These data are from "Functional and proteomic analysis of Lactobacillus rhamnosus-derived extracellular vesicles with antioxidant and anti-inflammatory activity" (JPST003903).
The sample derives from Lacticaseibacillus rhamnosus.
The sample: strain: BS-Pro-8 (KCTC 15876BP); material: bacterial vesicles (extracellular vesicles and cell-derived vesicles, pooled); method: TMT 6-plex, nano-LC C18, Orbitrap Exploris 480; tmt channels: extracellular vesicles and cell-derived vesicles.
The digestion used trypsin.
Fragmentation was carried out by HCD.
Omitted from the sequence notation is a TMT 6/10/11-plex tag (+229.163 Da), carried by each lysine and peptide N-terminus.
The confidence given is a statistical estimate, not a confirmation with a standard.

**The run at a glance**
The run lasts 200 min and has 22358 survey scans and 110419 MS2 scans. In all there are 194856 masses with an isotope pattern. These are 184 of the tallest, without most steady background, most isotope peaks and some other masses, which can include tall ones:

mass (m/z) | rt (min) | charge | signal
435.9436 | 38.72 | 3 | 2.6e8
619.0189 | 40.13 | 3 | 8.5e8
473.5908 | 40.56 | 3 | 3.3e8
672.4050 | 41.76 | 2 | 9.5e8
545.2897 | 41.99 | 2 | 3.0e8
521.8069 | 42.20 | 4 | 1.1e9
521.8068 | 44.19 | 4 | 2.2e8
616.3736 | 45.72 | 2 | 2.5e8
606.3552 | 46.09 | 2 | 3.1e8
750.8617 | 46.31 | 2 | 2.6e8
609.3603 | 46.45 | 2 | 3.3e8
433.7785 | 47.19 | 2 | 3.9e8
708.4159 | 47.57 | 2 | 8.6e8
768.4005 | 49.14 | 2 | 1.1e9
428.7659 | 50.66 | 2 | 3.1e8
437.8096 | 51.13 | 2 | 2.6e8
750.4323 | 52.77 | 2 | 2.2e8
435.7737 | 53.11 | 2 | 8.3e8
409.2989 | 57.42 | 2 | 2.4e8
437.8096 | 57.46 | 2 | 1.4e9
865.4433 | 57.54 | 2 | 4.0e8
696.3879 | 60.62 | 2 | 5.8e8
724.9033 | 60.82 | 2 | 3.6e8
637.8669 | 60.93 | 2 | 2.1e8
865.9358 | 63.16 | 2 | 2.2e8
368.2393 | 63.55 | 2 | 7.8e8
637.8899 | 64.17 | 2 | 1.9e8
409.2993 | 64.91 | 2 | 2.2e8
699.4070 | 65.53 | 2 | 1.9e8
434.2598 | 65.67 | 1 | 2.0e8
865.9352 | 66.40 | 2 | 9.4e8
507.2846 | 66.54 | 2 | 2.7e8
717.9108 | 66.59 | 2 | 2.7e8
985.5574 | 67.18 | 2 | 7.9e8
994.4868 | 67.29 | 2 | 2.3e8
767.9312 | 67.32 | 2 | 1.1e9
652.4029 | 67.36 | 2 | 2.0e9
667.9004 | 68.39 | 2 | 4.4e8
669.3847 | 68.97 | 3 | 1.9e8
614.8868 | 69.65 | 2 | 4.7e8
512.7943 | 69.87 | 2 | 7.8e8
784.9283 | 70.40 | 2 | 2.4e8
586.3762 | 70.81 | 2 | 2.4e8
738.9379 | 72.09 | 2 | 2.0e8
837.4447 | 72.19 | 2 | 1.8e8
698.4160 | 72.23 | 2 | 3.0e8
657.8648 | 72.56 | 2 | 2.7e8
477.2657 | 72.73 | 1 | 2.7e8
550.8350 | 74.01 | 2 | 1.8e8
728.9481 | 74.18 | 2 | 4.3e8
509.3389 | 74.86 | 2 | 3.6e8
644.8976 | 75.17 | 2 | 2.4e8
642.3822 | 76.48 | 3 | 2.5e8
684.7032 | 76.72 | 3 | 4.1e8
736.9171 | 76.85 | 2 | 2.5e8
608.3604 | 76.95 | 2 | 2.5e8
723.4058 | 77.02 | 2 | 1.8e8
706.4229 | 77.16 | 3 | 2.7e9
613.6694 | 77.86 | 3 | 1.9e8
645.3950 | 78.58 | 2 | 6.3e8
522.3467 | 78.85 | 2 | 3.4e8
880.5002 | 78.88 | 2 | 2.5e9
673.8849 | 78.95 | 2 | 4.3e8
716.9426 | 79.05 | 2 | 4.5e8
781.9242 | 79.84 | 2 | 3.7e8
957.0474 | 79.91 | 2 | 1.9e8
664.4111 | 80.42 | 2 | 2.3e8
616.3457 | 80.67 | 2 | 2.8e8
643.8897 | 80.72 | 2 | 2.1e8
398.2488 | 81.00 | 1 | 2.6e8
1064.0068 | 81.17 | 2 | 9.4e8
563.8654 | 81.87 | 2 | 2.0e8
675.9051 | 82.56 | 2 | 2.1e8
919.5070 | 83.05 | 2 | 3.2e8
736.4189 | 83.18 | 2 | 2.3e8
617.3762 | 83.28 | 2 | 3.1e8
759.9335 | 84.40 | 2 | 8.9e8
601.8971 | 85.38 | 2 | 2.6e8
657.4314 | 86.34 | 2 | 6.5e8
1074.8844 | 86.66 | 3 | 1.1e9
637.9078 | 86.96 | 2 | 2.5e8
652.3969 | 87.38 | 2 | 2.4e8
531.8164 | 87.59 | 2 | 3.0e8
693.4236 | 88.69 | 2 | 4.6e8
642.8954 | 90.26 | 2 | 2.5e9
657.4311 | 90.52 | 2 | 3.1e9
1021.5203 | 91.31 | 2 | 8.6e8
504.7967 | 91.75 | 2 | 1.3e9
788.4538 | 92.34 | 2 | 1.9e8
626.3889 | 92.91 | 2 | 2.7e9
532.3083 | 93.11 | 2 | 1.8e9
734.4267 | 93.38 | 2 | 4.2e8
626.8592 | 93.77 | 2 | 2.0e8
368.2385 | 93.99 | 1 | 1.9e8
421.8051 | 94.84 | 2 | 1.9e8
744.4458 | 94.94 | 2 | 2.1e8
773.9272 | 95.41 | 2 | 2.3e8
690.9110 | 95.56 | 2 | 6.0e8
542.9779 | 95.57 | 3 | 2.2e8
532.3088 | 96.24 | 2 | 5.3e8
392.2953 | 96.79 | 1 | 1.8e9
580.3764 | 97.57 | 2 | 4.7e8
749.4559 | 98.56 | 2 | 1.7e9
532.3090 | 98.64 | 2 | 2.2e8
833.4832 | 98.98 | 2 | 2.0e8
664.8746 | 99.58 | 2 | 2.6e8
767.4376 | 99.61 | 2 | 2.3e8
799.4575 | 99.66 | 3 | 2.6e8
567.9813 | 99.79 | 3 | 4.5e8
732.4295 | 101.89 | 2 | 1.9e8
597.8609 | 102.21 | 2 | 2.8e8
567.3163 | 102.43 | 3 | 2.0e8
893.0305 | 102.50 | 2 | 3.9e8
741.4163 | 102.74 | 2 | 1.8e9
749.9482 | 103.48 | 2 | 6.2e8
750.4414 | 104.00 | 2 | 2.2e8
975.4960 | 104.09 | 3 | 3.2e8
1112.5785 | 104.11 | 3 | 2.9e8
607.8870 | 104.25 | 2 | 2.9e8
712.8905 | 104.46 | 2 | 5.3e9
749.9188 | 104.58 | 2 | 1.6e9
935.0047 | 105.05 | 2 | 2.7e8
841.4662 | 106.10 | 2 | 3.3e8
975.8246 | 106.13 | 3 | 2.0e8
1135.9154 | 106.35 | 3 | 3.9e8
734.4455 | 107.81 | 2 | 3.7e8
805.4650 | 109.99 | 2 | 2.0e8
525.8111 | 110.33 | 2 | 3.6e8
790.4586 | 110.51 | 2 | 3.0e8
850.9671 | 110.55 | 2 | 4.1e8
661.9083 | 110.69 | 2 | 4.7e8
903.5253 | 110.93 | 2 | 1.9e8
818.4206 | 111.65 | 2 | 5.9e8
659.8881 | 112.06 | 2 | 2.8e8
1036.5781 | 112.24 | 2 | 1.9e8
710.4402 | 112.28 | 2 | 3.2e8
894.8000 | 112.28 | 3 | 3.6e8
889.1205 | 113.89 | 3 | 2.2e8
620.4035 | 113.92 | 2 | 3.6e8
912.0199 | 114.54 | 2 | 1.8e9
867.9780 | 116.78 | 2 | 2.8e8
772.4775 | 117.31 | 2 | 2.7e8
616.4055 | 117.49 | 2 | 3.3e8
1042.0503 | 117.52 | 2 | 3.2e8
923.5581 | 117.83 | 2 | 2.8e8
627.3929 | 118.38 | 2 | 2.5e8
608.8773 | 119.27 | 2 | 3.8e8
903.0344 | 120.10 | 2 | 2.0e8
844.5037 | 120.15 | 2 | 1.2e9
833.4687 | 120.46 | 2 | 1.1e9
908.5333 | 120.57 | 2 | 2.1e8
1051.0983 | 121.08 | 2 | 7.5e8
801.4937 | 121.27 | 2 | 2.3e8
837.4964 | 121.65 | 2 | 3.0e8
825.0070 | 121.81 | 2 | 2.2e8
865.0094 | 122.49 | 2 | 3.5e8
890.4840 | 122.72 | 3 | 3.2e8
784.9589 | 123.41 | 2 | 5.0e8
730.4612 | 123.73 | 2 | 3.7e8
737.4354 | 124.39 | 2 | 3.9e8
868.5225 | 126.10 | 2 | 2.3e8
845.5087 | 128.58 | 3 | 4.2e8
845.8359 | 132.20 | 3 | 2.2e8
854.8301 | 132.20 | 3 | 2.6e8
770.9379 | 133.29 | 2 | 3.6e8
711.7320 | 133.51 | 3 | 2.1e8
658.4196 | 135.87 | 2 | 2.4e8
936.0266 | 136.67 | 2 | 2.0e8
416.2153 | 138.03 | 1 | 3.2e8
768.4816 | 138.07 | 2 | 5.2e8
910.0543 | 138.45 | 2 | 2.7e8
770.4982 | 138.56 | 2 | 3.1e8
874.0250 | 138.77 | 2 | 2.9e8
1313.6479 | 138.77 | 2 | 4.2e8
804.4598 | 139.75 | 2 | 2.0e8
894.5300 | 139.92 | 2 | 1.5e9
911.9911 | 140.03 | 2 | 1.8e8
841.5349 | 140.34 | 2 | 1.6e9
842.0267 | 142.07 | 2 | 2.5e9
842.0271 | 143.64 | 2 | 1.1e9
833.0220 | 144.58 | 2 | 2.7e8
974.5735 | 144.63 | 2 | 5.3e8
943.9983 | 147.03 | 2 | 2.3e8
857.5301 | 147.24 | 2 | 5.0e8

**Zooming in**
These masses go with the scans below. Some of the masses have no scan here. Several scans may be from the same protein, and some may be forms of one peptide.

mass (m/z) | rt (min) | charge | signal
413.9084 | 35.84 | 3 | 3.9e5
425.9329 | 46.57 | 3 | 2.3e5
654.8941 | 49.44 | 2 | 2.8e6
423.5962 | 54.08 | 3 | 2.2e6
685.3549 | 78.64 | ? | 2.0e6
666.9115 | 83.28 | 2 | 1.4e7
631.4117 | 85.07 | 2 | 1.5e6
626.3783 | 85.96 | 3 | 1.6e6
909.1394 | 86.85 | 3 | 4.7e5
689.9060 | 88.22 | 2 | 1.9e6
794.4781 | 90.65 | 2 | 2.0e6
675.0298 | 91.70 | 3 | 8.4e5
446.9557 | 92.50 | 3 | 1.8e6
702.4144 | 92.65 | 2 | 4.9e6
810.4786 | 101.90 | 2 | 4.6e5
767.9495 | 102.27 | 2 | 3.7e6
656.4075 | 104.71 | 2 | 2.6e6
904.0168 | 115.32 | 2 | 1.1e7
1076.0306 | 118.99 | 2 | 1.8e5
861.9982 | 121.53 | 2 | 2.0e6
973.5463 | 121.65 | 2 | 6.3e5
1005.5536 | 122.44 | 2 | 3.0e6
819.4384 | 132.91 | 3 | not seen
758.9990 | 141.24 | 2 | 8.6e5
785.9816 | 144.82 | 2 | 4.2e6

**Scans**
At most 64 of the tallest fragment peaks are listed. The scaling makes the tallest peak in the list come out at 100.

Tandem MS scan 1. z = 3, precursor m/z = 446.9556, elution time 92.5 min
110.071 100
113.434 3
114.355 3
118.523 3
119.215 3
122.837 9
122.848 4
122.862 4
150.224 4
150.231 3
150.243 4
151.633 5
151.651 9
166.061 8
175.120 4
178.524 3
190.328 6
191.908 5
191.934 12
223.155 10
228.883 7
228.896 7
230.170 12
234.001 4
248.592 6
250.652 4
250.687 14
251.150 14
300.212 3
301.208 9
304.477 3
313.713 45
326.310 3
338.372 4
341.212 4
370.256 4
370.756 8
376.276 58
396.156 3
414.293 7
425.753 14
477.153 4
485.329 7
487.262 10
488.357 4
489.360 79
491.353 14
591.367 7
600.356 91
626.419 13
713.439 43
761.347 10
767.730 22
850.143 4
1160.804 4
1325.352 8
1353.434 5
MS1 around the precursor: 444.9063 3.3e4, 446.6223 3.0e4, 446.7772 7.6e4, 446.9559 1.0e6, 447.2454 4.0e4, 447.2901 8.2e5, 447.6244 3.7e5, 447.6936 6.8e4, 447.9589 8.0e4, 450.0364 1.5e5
Peak annotations: 110.071: imm(H); 223.155: internal-LH-CO; 230.170: whole tag; 251.150: internal-LH; 301.208: b1; 313.713: y3++; 370.256: y4++; 376.276: y1; 414.293: b2; 425.753: b6++; 485.329: b3; 489.360: y2; 600.356: b4; 626.419: y3; 713.439: b5
Peptide candidates: {"ALADLHIK": "very high"}
Protein: GTP diphosphokinase (CYJ91_01575, A0AAP8J135)

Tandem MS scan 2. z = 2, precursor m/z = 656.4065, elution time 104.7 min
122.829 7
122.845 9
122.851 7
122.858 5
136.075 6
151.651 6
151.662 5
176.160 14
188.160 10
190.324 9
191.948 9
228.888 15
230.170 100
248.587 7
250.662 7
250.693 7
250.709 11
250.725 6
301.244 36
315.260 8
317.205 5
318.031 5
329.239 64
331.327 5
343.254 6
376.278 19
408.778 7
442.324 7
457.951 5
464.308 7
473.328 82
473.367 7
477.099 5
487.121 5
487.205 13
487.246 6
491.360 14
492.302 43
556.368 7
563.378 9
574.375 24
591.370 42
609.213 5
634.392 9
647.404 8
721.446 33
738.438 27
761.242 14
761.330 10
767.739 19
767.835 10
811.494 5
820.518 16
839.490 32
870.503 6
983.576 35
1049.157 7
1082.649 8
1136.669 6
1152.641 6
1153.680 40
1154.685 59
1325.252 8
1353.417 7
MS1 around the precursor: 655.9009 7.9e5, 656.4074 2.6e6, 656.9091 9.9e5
Peak annotations: 136.075: imm(Y); 230.170: whole tag; 301.244: a1; 329.239: b1; 376.278: y1; 464.308: a2; 473.328: y2; 492.302: b2; 556.368: y3-H2O; 563.378: a3; 574.375: y3; 591.370: b3; 647.404: precursor-H2O++; 721.446: y4; 738.438: b4; 811.494: a5; 820.518: y5; 839.490: b5; 983.576: y6
Peptide candidates: {"VYVFTPK": "very high"}
Protein: GTP diphosphokinase (CYJ91_01575, A0AAP8J135)

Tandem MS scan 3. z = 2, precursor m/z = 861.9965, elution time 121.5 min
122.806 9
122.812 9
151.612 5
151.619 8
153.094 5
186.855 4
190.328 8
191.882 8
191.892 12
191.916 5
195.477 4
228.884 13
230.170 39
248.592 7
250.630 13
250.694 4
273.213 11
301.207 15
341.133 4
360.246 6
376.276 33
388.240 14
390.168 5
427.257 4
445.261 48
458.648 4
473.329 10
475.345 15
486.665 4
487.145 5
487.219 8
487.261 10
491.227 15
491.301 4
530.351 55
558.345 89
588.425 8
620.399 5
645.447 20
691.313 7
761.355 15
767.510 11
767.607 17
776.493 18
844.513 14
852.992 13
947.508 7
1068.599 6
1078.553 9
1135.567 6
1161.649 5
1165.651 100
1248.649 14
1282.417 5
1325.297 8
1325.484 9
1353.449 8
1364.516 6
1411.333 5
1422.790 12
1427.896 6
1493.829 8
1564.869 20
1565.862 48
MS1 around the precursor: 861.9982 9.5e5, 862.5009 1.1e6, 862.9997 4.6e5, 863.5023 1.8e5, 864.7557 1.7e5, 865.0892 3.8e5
Peak annotations: 230.170: whole tag; 273.213: a1; 301.207: b1; 360.246: a2; 376.276: y1; 388.240: b2; 390.168: internal-PYE; 445.261: b3; 475.345: y2; 530.351: a4; 558.345: b4; 588.425: y3; 645.447: y4; 691.313: internal-PYEMGL; 776.493: y5; 852.992: precursor-H2O++; 947.508: b7; 1068.599: y7; 1078.553: b8; 1135.567: b9; 1165.651: y8; 1248.649: b10; 1422.790: y11
Peptide candidates: {"ASGIPYEMGLVK": "very high"}
Protein: Amidophosphoribosyltransferase (purF, A0A5R9D729)

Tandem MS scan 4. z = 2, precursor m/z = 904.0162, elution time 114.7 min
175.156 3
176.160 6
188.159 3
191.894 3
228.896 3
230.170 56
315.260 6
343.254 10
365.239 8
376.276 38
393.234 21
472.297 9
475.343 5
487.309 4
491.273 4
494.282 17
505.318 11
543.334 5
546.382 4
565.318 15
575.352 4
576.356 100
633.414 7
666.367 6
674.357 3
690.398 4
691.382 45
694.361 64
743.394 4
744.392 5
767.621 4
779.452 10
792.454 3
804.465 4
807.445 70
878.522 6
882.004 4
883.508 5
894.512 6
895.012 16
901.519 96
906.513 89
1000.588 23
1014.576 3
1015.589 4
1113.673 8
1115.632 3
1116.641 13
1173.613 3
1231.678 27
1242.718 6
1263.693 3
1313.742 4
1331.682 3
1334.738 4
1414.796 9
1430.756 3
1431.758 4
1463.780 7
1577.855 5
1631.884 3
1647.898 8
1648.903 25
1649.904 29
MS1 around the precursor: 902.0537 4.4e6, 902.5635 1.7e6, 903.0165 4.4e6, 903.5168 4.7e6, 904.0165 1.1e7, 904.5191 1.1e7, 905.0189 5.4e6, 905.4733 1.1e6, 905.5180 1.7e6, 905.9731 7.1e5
Peak annotations: 230.170: whole tag; 376.276: y1; 487.309: y2-H2O; 505.318: y2; 576.356: y3; 690.398: y4; 895.012: precursor-H2O++; 1231.678: b7; 1431.758: b9
Peptide candidates: {"QADKSENAEK": "low"}
Protein: GTP diphosphokinase (CYJ91_01575, A0AAP8J135), if the peptide is right

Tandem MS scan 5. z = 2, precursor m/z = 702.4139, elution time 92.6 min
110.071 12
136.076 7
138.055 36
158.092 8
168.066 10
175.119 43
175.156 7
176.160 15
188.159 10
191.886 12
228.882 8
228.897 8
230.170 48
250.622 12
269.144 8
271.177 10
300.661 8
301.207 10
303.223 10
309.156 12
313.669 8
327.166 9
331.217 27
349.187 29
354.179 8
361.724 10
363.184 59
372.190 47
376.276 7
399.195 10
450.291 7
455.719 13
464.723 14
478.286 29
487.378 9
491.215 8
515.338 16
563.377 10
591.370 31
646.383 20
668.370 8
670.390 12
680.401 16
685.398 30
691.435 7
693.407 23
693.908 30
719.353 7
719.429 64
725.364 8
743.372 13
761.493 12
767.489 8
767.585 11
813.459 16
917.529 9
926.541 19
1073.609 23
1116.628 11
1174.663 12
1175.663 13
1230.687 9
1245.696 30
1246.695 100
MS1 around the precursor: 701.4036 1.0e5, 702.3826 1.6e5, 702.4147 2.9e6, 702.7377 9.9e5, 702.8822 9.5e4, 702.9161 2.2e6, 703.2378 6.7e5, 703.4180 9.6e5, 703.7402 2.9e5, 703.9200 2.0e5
Peak annotations: 158.092: y1-NH3; 175.119: y1; 230.170: whole tag; 271.177: y2-NH3; 303.223: a1; 309.156: internal-QPT-H2O; 327.166: internal-QPT; 331.217: b1; 450.291: a2; 478.286: b2; 563.377: a3; 591.370: b3; 668.370: y6-NH3; 685.398: y6; 691.435: a4; 693.407: precursor-H2O++; 693.908: precursor-H2O++ M+1; 719.429: b4; 813.459: y7; 917.529: b6; 926.541: y8; 1073.609: y9; 1116.628: b8
Peptide candidates: {"TFIQPTQALR": "very high"}
Protein: Amidophosphoribosyltransferase (purF, A0A5R9D729)

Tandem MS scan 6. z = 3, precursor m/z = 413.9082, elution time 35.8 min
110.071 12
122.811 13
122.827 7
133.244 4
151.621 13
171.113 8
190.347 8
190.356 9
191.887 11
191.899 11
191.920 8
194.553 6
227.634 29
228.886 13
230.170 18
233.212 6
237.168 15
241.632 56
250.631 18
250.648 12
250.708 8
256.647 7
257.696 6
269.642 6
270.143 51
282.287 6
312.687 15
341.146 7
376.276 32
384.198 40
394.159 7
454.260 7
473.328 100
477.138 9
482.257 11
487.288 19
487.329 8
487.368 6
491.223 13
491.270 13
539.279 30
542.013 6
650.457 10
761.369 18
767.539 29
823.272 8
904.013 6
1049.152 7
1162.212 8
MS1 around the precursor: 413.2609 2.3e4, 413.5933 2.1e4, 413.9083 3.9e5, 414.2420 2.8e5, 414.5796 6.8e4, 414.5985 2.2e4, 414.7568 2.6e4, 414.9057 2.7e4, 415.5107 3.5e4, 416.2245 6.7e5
Peak annotations: no ion series assigned
Peptide candidates: unidentified

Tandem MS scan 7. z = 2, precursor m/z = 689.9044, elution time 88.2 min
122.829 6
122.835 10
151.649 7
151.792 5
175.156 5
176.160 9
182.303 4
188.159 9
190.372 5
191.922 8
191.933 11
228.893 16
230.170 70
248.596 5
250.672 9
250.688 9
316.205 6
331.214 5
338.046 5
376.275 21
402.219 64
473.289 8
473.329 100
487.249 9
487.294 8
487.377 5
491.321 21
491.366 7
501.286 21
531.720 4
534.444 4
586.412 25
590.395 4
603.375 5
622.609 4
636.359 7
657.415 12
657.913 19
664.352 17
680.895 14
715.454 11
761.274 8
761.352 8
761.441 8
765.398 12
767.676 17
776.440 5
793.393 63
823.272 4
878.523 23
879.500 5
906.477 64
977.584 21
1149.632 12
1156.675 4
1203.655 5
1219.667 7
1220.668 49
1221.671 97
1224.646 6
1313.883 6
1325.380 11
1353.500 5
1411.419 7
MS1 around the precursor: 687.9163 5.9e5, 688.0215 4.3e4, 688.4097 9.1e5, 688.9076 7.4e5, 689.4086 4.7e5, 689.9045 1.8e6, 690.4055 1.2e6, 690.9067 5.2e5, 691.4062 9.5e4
Peak annotations: 230.170: whole tag; 376.275: y1; 402.219: b2; 473.289: a3; 473.329: y2; 501.286: b3; 586.412: y3; 636.359: a4; 664.352: b4; 680.895: precursor-H2O++; 715.454: y4; 765.398: a5; 793.393: b5; 878.523: y5; 906.477: b6; 977.584: y6
Peptide candidates: {"GDVYELPK": "very high"}
Protein: GTP diphosphokinase (CYJ91_01575, A0AAP8J135)

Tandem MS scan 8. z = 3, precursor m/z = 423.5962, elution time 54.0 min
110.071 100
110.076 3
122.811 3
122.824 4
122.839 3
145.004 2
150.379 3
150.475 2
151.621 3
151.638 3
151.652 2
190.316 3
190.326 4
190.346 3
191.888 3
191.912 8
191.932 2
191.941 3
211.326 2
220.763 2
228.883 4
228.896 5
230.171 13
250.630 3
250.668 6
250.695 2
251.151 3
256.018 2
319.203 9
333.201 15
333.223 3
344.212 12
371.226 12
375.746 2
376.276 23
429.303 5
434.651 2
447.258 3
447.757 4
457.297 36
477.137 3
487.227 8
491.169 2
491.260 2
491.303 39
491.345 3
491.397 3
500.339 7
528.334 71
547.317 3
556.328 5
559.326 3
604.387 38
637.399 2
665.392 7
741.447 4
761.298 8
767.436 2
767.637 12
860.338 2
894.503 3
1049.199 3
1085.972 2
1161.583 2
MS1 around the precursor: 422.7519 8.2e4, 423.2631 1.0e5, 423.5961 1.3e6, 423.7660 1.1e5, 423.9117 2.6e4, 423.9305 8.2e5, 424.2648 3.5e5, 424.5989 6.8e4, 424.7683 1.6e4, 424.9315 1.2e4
Peak annotations: 110.071: imm(H); 230.171: whole tag; 251.151: internal-HL; 333.201: b4++; 344.212: b1; 371.226: y4++; 376.276: y1; 429.303: a2; 447.258: b6++; 447.757: b6++ M+1; 457.297: b2; 491.303: y2; 500.339: a3; 528.334: b3; 604.387: y3; 637.399: a4; 665.392: b4; 741.447: y4
Peptide candidates: {"NLAHLDK": "very high"}
Protein: GTP diphosphokinase (CYJ91_01575, A0AAP8J135)

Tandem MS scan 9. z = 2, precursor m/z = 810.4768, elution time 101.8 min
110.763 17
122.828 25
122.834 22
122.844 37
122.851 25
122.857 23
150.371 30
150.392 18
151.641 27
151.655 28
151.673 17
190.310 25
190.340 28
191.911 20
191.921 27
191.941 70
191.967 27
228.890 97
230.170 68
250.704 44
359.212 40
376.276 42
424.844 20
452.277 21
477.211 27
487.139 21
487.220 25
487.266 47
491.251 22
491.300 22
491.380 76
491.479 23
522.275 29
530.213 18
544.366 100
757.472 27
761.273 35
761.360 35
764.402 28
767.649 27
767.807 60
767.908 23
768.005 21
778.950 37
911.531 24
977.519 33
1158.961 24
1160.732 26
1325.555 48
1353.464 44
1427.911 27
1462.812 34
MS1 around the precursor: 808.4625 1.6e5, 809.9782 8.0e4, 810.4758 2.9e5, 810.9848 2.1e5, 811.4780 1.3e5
Peak annotations: 230.170: whole tag; 359.212: b1; 376.276: y1; 522.275: b2; 544.366: y3; 757.472: y5; 764.402: b4; 977.519: b6
Peptide candidates: {"EYIEVNVPAK": "high"}
Protein: PTS fructose transporter subunit IIABC (CYJ91_11060, A0AAP8IZ20)

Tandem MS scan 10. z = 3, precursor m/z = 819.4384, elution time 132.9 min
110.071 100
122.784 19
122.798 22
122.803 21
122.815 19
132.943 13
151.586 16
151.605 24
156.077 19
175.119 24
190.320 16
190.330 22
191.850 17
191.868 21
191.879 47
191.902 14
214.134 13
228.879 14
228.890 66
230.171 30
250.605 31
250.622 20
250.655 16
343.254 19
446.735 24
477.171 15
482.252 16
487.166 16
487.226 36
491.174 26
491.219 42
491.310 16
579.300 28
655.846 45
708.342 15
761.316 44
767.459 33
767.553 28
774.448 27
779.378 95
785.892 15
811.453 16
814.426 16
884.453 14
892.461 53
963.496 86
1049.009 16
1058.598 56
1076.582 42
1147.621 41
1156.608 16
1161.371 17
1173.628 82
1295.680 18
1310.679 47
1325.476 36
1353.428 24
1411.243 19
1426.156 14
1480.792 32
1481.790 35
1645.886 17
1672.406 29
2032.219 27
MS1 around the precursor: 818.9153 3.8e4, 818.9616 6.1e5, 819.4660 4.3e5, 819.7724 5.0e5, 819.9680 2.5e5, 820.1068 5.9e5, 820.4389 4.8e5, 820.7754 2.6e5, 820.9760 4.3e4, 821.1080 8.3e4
Peak annotations: 110.071: imm(H); 175.119: y1; 230.171: whole tag; 579.300: b3; 708.342: b4; 774.448: y7; 779.378: b5; 892.461: b6; 963.496: b7; 1058.598: y10; 1076.582: b8; 1147.621: b9
Peptide candidates: {"FSDEAIALAHNGNLTNAISLR": "very high"}
Protein: Amidophosphoribosyltransferase (purF, A0A5R9D729)

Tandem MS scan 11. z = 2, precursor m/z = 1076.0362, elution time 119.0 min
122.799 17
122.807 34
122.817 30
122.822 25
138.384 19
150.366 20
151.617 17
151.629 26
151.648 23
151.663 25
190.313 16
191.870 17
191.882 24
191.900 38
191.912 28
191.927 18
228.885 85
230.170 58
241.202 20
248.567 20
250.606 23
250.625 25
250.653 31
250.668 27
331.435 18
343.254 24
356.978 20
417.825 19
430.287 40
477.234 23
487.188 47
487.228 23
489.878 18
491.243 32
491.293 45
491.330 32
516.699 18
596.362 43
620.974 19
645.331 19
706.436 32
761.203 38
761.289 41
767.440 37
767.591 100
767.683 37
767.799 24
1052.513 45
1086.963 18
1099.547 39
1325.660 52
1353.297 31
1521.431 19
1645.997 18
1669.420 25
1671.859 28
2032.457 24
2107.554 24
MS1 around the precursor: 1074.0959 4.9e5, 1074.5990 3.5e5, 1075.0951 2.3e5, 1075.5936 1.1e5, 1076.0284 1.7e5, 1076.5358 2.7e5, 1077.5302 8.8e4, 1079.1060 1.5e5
Peak annotations: 230.170: whole tag; 343.254: b1; 430.287: b2; 596.362: y3; 706.436: b4; 1052.513: y7; 1099.547: b7
Peptide candidates: {"LSLYYDDPDEDGYK": "low"}
Protein: Dihydroorotase (BWR10_13260, A0A807RPL1), if the peptide is right

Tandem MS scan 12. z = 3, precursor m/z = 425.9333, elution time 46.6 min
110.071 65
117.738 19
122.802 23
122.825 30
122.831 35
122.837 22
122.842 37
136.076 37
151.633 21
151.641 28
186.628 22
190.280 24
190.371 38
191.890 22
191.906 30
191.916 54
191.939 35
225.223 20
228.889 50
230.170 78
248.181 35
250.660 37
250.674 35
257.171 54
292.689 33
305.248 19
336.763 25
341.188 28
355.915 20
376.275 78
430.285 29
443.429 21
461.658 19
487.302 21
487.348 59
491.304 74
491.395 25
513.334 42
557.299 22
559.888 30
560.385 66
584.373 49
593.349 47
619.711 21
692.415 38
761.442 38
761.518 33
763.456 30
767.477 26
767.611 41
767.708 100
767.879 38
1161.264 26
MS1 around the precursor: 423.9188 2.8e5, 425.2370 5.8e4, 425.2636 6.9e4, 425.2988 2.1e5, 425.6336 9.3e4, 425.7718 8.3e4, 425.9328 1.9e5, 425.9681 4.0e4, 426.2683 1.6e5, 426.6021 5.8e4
Peak annotations: 110.071: imm(H); 136.076: imm(Y); 230.170: whole tag; 257.171: y2++; 292.689: y3++; 376.275: y1; 430.285: b2; 513.334: y2; 584.373: y3; 593.349: b3; 692.415: b4; 763.456: b5
Peptide candidates: {"VTYVAHK": "high"}
Protein: GTP diphosphokinase (CYJ91_01575, A0AAP8J135)

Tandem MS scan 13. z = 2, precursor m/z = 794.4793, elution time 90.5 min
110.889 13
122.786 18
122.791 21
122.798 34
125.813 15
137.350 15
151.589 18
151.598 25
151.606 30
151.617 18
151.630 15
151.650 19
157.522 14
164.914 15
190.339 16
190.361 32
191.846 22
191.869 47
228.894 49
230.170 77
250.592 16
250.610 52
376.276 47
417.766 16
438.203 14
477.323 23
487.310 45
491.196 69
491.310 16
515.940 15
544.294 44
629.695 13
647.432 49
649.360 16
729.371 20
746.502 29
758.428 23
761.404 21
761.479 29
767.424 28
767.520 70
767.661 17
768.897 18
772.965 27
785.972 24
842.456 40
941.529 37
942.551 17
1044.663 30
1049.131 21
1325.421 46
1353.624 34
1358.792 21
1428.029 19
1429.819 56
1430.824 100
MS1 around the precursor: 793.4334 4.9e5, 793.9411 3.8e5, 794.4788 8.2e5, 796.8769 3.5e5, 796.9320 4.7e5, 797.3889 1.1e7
Peak annotations: 230.170: whole tag; 376.276: y1; 477.323: y2; 544.294: b3; 647.432: y4; 729.371: b6; 746.502: y5; 785.972: precursor-NH3++; 842.456: b7; 941.529: b8; 1044.663: y9
Peptide candidates: {"GQEGAGIVGLTK": "very high"}
Protein: Amidophosphoribosyltransferase (purF, A0A5R9D729)

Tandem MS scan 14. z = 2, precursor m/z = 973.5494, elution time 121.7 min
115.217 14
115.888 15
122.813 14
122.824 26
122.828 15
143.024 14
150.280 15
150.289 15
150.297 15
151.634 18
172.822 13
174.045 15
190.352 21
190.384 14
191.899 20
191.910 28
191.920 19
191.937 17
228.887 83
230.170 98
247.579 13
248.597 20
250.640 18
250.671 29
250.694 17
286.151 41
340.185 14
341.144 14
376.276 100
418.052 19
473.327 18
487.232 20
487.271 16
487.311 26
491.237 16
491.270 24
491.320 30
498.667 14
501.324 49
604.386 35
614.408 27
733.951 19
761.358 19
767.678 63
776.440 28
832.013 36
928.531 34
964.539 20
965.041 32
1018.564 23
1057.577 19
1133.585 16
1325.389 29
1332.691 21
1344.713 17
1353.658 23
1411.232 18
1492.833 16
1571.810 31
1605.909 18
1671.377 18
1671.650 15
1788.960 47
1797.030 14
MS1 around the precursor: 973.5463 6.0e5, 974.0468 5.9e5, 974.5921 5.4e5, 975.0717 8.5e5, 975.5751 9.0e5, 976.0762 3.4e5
Peak annotations: 230.170: whole tag; 376.276: y1; 473.327: a3; 501.324: b3; 604.386: y3; 614.408: b4; 776.440: y5; 928.531: b7; 964.539: precursor-H2O++; 965.041: precursor-NH3++; 1018.564: y7; 1057.577: b8; 1133.585: y8; 1332.691: y10
Peptide candidates: {"TGILAQDELGDLDK": "very high"}
Protein: Dihydroorotase (BWR10_13260, A0A807RPL1)

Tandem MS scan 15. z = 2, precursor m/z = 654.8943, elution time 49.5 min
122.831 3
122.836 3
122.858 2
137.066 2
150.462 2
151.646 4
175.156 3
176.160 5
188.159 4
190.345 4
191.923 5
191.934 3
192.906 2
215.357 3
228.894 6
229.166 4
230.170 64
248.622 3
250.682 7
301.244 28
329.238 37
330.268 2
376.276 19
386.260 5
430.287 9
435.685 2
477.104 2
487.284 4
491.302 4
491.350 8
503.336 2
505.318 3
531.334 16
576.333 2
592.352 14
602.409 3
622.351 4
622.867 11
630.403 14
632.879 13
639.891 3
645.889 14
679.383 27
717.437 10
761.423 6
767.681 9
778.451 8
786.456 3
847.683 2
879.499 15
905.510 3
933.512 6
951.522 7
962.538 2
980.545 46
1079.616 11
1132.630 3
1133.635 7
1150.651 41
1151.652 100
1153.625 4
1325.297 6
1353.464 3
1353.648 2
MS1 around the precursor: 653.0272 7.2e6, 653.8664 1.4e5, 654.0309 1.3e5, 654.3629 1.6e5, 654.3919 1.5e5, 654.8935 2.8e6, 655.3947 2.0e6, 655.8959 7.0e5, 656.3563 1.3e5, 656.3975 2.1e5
Peak annotations: 230.170: whole tag; 301.244: a1; 329.238: b1; 376.276: y1; 430.287: b2; 503.336: a3; 505.318: y2; 531.334: b3; 592.352: y3; 602.409: a4; 630.403: b4; 645.889: precursor-H2O++; 679.383: y4; 717.437: b5; 761.423: y5-NH3; 778.451: y5; 786.456: b6-H2O; 879.499: y6; 905.510: a7; 933.512: b7; 962.538: y7-H2O; 980.545: y7
Peptide candidates: {"VTTVSSEK": "very high"}
Protein: GTP diphosphokinase (CYJ91_01575, A0AAP8J135)

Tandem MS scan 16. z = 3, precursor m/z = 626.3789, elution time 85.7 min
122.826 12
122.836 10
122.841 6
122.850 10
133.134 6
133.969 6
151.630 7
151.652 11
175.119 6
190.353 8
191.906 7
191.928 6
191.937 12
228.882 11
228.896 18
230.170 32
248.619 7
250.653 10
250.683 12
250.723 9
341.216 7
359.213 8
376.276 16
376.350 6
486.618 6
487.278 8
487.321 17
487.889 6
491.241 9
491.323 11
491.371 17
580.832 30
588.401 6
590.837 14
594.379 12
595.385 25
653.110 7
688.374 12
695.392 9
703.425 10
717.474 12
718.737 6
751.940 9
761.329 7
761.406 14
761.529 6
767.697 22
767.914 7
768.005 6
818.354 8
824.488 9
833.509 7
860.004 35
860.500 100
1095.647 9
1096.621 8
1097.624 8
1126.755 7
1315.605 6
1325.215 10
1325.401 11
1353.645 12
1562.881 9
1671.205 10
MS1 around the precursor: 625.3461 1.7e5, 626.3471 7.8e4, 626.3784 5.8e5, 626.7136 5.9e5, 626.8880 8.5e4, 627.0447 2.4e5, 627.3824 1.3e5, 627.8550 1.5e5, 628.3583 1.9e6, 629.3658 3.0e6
Peak annotations: 230.170: whole tag; 359.213: b1; 376.276: y1; 580.832: b6++; 595.385: y6++; 688.374: b4; 717.474: y4
Peptide candidates: {"ETDLKDLLDK": "low"}
Protein: Uncharacterized protein (HWN39_14495, A0A7Y7QIK4), if the peptide is right

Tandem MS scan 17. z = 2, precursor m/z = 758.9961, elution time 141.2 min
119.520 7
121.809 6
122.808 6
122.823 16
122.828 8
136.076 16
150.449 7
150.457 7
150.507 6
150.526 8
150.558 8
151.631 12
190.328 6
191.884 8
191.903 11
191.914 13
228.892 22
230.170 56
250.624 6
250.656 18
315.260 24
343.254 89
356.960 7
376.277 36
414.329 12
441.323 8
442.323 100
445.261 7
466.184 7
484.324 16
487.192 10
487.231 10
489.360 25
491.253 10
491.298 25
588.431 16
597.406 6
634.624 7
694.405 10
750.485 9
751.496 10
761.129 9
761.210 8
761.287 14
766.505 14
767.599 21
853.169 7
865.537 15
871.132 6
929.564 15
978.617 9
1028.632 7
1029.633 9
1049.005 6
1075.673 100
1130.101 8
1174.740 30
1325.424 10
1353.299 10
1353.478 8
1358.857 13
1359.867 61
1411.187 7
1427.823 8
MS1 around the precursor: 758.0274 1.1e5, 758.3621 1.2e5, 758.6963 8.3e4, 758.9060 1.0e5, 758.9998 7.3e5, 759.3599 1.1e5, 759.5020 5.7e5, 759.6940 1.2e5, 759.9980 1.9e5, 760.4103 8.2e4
Peak annotations: 136.076: imm(Y); 230.170: whole tag; 315.260: a1; 343.254: b1; 376.277: y1; 414.329: a2; 442.323: b2; 489.360: y2; 588.431: y3; 750.485: precursor-NH3++; 751.496: y4; 766.505: b5; 865.537: y5; 929.564: b6; 978.617: y6; 1028.632: b7; 1029.633: b7 M+1; 1075.673: y7; 1174.740: y8
Peptide candidates: {"IVPLNYVLK": "very high"}
Protein: GTP diphosphokinase (CYJ91_01575, A0AAP8J135)

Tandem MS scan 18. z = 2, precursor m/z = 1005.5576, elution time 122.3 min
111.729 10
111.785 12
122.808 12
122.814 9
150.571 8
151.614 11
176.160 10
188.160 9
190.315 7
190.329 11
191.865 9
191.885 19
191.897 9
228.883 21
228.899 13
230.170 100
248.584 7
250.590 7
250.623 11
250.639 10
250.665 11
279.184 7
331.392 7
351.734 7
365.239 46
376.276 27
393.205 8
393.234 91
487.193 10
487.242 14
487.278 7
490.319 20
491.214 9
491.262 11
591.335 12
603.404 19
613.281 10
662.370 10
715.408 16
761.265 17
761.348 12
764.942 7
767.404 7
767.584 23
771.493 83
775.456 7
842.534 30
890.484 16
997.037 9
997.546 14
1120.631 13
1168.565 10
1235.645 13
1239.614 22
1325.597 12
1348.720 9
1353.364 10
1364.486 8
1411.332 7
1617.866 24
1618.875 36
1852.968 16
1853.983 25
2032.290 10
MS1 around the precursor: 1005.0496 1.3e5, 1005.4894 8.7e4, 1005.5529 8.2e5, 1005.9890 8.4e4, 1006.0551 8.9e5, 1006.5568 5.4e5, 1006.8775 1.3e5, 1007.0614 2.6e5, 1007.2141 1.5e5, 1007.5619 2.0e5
Peak annotations: 230.170: whole tag; 365.239: a1; 376.276: y1; 393.234: b1; 490.319: y2; 591.335: b3; 603.404: y3; 613.281: internal-PTALDD; 662.370: b4; 771.493: y5; 775.456: b5; 842.534: y6; 890.484: b6; 997.037: precursor-NH3++; 997.546: precursor-NH3++ M+1; 1120.631: y8; 1168.565: b8; 1235.645: y9; 1239.614: b9; 1348.720: y10; 1617.866: y13; 1618.875: y13 M+1
Peptide candidates: {"YPTALDDYAPALNK": "very high"}
Protein: Amidophosphoribosyltransferase (purF, A0A5R9D729)

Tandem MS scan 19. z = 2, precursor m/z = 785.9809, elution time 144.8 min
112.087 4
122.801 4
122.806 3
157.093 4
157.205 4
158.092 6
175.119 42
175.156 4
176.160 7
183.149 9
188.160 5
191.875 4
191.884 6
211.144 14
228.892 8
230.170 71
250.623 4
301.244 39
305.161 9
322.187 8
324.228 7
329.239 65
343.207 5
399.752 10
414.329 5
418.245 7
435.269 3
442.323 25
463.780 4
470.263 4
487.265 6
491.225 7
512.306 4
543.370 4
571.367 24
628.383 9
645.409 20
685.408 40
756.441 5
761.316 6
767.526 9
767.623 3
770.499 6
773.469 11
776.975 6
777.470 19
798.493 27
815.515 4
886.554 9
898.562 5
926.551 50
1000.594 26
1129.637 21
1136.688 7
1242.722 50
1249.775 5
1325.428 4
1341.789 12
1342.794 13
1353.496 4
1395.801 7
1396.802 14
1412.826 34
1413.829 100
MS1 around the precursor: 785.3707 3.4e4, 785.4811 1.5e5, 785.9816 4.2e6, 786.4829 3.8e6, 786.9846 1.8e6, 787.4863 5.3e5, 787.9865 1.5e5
Peak annotations: 112.087: imm(R-NH3); 158.092: y1-NH3; 175.119: y1; 183.149: internal-PL-CO; 211.144: internal-PL; 230.170: whole tag; 301.244: a1; 305.161: y2-NH3; 322.187: y2; 324.228: internal-PLL; 329.239: b1; 414.329: a2; 418.245: y3-NH3; 435.269: y3; 442.323: b2; 470.263: internal-LENI; 543.370: a3; 571.367: b3; 628.383: y5-NH3; 645.409: y5; 685.408: b4; 756.441: y6-NH3; 770.499: a5; 773.469: y6; 776.975: precursor-H2O++; 777.470: precursor-NH3++; 798.493: b5; 886.554: y7; 898.562: a6; 926.551: b6; 1000.594: y8; 1129.637: y9; 1136.688: b8; 1242.722: y10; 1249.775: b9
Peptide candidates: {"VLENIQPLLFR": "very high"}
Protein: Amidophosphoribosyltransferase (purF, A0A5R9D729)

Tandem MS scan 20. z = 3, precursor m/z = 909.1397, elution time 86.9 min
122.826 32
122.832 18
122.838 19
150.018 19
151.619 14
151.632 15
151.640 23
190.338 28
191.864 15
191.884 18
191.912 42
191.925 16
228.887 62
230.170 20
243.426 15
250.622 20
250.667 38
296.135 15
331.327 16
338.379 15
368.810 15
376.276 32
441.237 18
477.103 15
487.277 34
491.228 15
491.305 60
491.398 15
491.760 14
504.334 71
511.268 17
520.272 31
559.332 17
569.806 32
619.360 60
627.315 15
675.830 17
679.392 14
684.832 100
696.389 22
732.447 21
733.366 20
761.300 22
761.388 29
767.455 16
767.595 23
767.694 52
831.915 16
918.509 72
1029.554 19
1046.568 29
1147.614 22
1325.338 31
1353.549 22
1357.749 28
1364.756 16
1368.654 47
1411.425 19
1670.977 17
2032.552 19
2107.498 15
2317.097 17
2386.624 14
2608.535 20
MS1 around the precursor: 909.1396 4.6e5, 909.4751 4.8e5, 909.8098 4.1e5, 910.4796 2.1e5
Peak annotations: 230.170: whole tag; 296.135: internal-THG; 376.276: y1; 441.237: b6++; 491.760: b7++; 504.334: y3; 511.268: b8-H2O++; 520.272: b8++; 559.332: b3; 569.806: b9++; 619.360: y4; 627.315: b10++; 675.830: b11-H2O++; 684.832: b11++; 696.389: b4; 732.447: y5; 733.366: b12++; 831.915: b14-NH3++; 918.509: y7; 1029.554: y8-NH3; 1046.568: y8; 1147.614: y9; 1357.749: y11; 1368.654: b11
Peptide candidates: {"VETHGQTGVDDPLTQGEIDGAK": "very high"}
Protein: PTS fructose transporter subunit IIABC (CYJ91_11060, A0AAP8IZ20)

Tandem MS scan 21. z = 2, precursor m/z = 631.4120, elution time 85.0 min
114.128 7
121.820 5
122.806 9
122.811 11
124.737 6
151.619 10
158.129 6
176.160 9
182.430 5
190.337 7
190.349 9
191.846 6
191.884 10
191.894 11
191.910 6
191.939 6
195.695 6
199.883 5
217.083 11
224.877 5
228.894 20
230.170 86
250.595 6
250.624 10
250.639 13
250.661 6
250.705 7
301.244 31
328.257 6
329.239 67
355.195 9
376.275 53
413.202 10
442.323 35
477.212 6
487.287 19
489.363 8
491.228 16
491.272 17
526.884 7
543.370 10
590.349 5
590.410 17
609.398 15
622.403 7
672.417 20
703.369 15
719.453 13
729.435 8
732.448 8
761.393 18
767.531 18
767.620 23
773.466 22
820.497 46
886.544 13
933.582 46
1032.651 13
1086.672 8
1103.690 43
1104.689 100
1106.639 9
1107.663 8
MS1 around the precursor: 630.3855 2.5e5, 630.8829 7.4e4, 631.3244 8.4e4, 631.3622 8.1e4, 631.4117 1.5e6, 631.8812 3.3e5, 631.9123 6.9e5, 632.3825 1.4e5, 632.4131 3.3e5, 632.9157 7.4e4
Peak annotations: 230.170: whole tag; 301.244: a1; 329.239: b1; 376.275: y1; 442.323: b2; 489.363: y2; 543.370: b3; 590.410: y3; 622.403: precursor-H2O++; 672.417: b4; 719.453: y4; 773.466: b5; 820.497: y5; 886.544: b6; 933.582: y6
Peptide candidates: {"VITETIK": "very high"}
Protein: GTP diphosphokinase (CYJ91_01575, A0AAP8J135)

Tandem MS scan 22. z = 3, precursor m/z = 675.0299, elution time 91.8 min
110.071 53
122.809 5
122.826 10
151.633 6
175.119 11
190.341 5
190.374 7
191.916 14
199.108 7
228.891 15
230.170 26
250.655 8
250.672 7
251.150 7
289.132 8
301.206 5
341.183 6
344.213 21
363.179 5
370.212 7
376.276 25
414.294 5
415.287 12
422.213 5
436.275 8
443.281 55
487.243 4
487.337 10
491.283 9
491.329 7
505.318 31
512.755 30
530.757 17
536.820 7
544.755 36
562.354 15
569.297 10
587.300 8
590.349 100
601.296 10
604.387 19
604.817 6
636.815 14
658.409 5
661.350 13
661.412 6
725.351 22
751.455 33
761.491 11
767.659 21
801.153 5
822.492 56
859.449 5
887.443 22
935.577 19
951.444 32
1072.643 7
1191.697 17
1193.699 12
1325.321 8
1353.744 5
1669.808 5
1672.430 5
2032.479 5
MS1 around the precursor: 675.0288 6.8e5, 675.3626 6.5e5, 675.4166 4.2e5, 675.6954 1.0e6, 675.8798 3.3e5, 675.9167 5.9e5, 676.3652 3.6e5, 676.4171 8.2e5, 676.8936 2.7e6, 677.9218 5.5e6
Peak annotations: 110.071: imm(H); 230.170: whole tag; 301.206: b1; 376.276: y1; 436.275: a2; 505.318: y2; 536.820: y7++; 544.755: b7++; 601.296: b8++; 604.387: y3; 636.815: b9++; 661.350: b4-CH4SO; 725.351: b4; 751.455: y4; 822.492: y5; 887.443: b6-CH4SO; 935.577: y6; 951.444: b6; 1072.643: y7
Peptide candidates: {"AYM[Oxidation]NPEHLAFVEK": "very high"}
Protein: GTP diphosphokinase (CYJ91_01575, A0AAP8J135)

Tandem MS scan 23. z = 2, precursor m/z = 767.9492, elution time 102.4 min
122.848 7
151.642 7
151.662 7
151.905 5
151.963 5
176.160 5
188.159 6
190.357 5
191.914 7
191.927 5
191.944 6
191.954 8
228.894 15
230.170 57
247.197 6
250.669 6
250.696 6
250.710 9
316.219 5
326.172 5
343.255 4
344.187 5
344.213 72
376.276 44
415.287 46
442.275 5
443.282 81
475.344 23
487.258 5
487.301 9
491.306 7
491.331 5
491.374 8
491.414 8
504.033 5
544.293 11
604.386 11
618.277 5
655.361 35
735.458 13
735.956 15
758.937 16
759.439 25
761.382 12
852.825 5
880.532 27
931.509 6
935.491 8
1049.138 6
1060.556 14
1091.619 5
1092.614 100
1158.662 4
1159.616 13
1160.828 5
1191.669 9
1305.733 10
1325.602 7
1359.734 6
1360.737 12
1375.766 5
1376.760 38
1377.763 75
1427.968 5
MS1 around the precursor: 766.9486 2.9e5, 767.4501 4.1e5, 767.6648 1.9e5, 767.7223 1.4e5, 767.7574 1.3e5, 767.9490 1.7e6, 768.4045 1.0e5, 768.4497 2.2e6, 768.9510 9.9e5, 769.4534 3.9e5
Peak annotations: 230.170: whole tag; 316.219: a1; 326.172: internal-PDI; 344.213: b1; 376.276: y1; 415.287: a2; 443.282: b2; 475.344: y2; 604.386: y3; 618.277: internal-PDIYE; 655.361: b4; 758.937: precursor-H2O++; 759.439: precursor-NH3++; 880.532: y5; 931.509: b6; 1060.556: b7; 1092.614: y7; 1159.616: b8
Peptide candidates: {"NVPDIYEVK": "very high"}
Protein: GTP diphosphokinase (CYJ91_01575, A0AAP8J135)

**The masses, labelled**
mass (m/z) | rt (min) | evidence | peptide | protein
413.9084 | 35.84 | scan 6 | unassigned | -
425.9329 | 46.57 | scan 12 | VTYVAHK | GTP diphosphokinase (A0AAP8J135)
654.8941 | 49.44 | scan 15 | VTTVSSEK | GTP diphosphokinase (A0AAP8J135)
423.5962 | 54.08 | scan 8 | NLAHLDK | GTP diphosphokinase (A0AAP8J135)
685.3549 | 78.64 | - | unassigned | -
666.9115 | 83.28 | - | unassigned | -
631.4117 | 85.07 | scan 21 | VITETIK | GTP diphosphokinase (A0AAP8J135)
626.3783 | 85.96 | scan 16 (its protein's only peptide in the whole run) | ETDLKDLLDK (uncertain) | Uncharacterized protein (A0A7Y7QIK4), if the peptide is right (rests on one peptide)
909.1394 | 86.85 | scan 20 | VETHGQTGVDDPLTQGEIDGAK | PTS fructose transporter subunit IIABC (A0AAP8IZ20)
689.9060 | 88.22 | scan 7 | GDVYELPK | GTP diphosphokinase (A0AAP8J135)
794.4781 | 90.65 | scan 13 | GQEGAGIVGLTK | purF
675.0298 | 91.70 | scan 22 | AYM[Oxidation]NPEHLAFVEK | GTP diphosphokinase (A0AAP8J135)
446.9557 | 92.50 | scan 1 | ALADLHIK | GTP diphosphokinase (A0AAP8J135)
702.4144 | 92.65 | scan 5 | TFIQPTQALR | purF
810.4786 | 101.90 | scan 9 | EYIEVNVPAK | PTS fructose transporter subunit IIABC (A0AAP8IZ20)
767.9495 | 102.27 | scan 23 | NVPDIYEVK | GTP diphosphokinase (A0AAP8J135)
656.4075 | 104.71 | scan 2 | VYVFTPK | GTP diphosphokinase (A0AAP8J135)
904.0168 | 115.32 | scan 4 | QADKSENAEK (only a guess) | GTP diphosphokinase (A0AAP8J135), if the peptide is right
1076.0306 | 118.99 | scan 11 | LSLYYDDPDEDGYK (uncertain) | Dihydroorotase (A0A807RPL1), if the peptide is right
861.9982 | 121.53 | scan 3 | ASGIPYEMGLVK | purF
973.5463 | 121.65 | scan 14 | TGILAQDELGDLDK | Dihydroorotase (A0A807RPL1)
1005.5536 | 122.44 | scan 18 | YPTALDDYAPALNK | purF
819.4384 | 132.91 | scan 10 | FSDEAIALAHNGNLTNAISLR | purF
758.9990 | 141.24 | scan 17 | IVPLNYVLK | GTP diphosphokinase (A0AAP8J135)
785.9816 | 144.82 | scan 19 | VLENIQPLLFR | purF

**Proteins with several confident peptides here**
- Scans 1, 2, 7, 8, 12, 15, 17, 21, 22 and 23: 10 peptides of GTP diphosphokinase (CYJ91_01575, A0AAP8J135). These scans cover residues 18-30, 111-117, 228-235, 270-276, 395-409, 437-445, 577-584, 716-722 and 729-737 of its 741 residues. Scan 4 may belong here too.
- Scans 3, 5, 10, 13, 18 and 19: 6 peptides of Amidophosphoribosyltransferase (purF, A0A5R9D729). These scans cover residues 38-49, 92-123, 306-317, 324-333 and 457-470 of its 484 residues.
- Scans 9 and 20: 2 peptides of PTS fructose transporter subunit IIABC (CYJ91_11060, A0AAP8IZ20). These scans cover residues 39-60 and 522-531 of its 660 residues.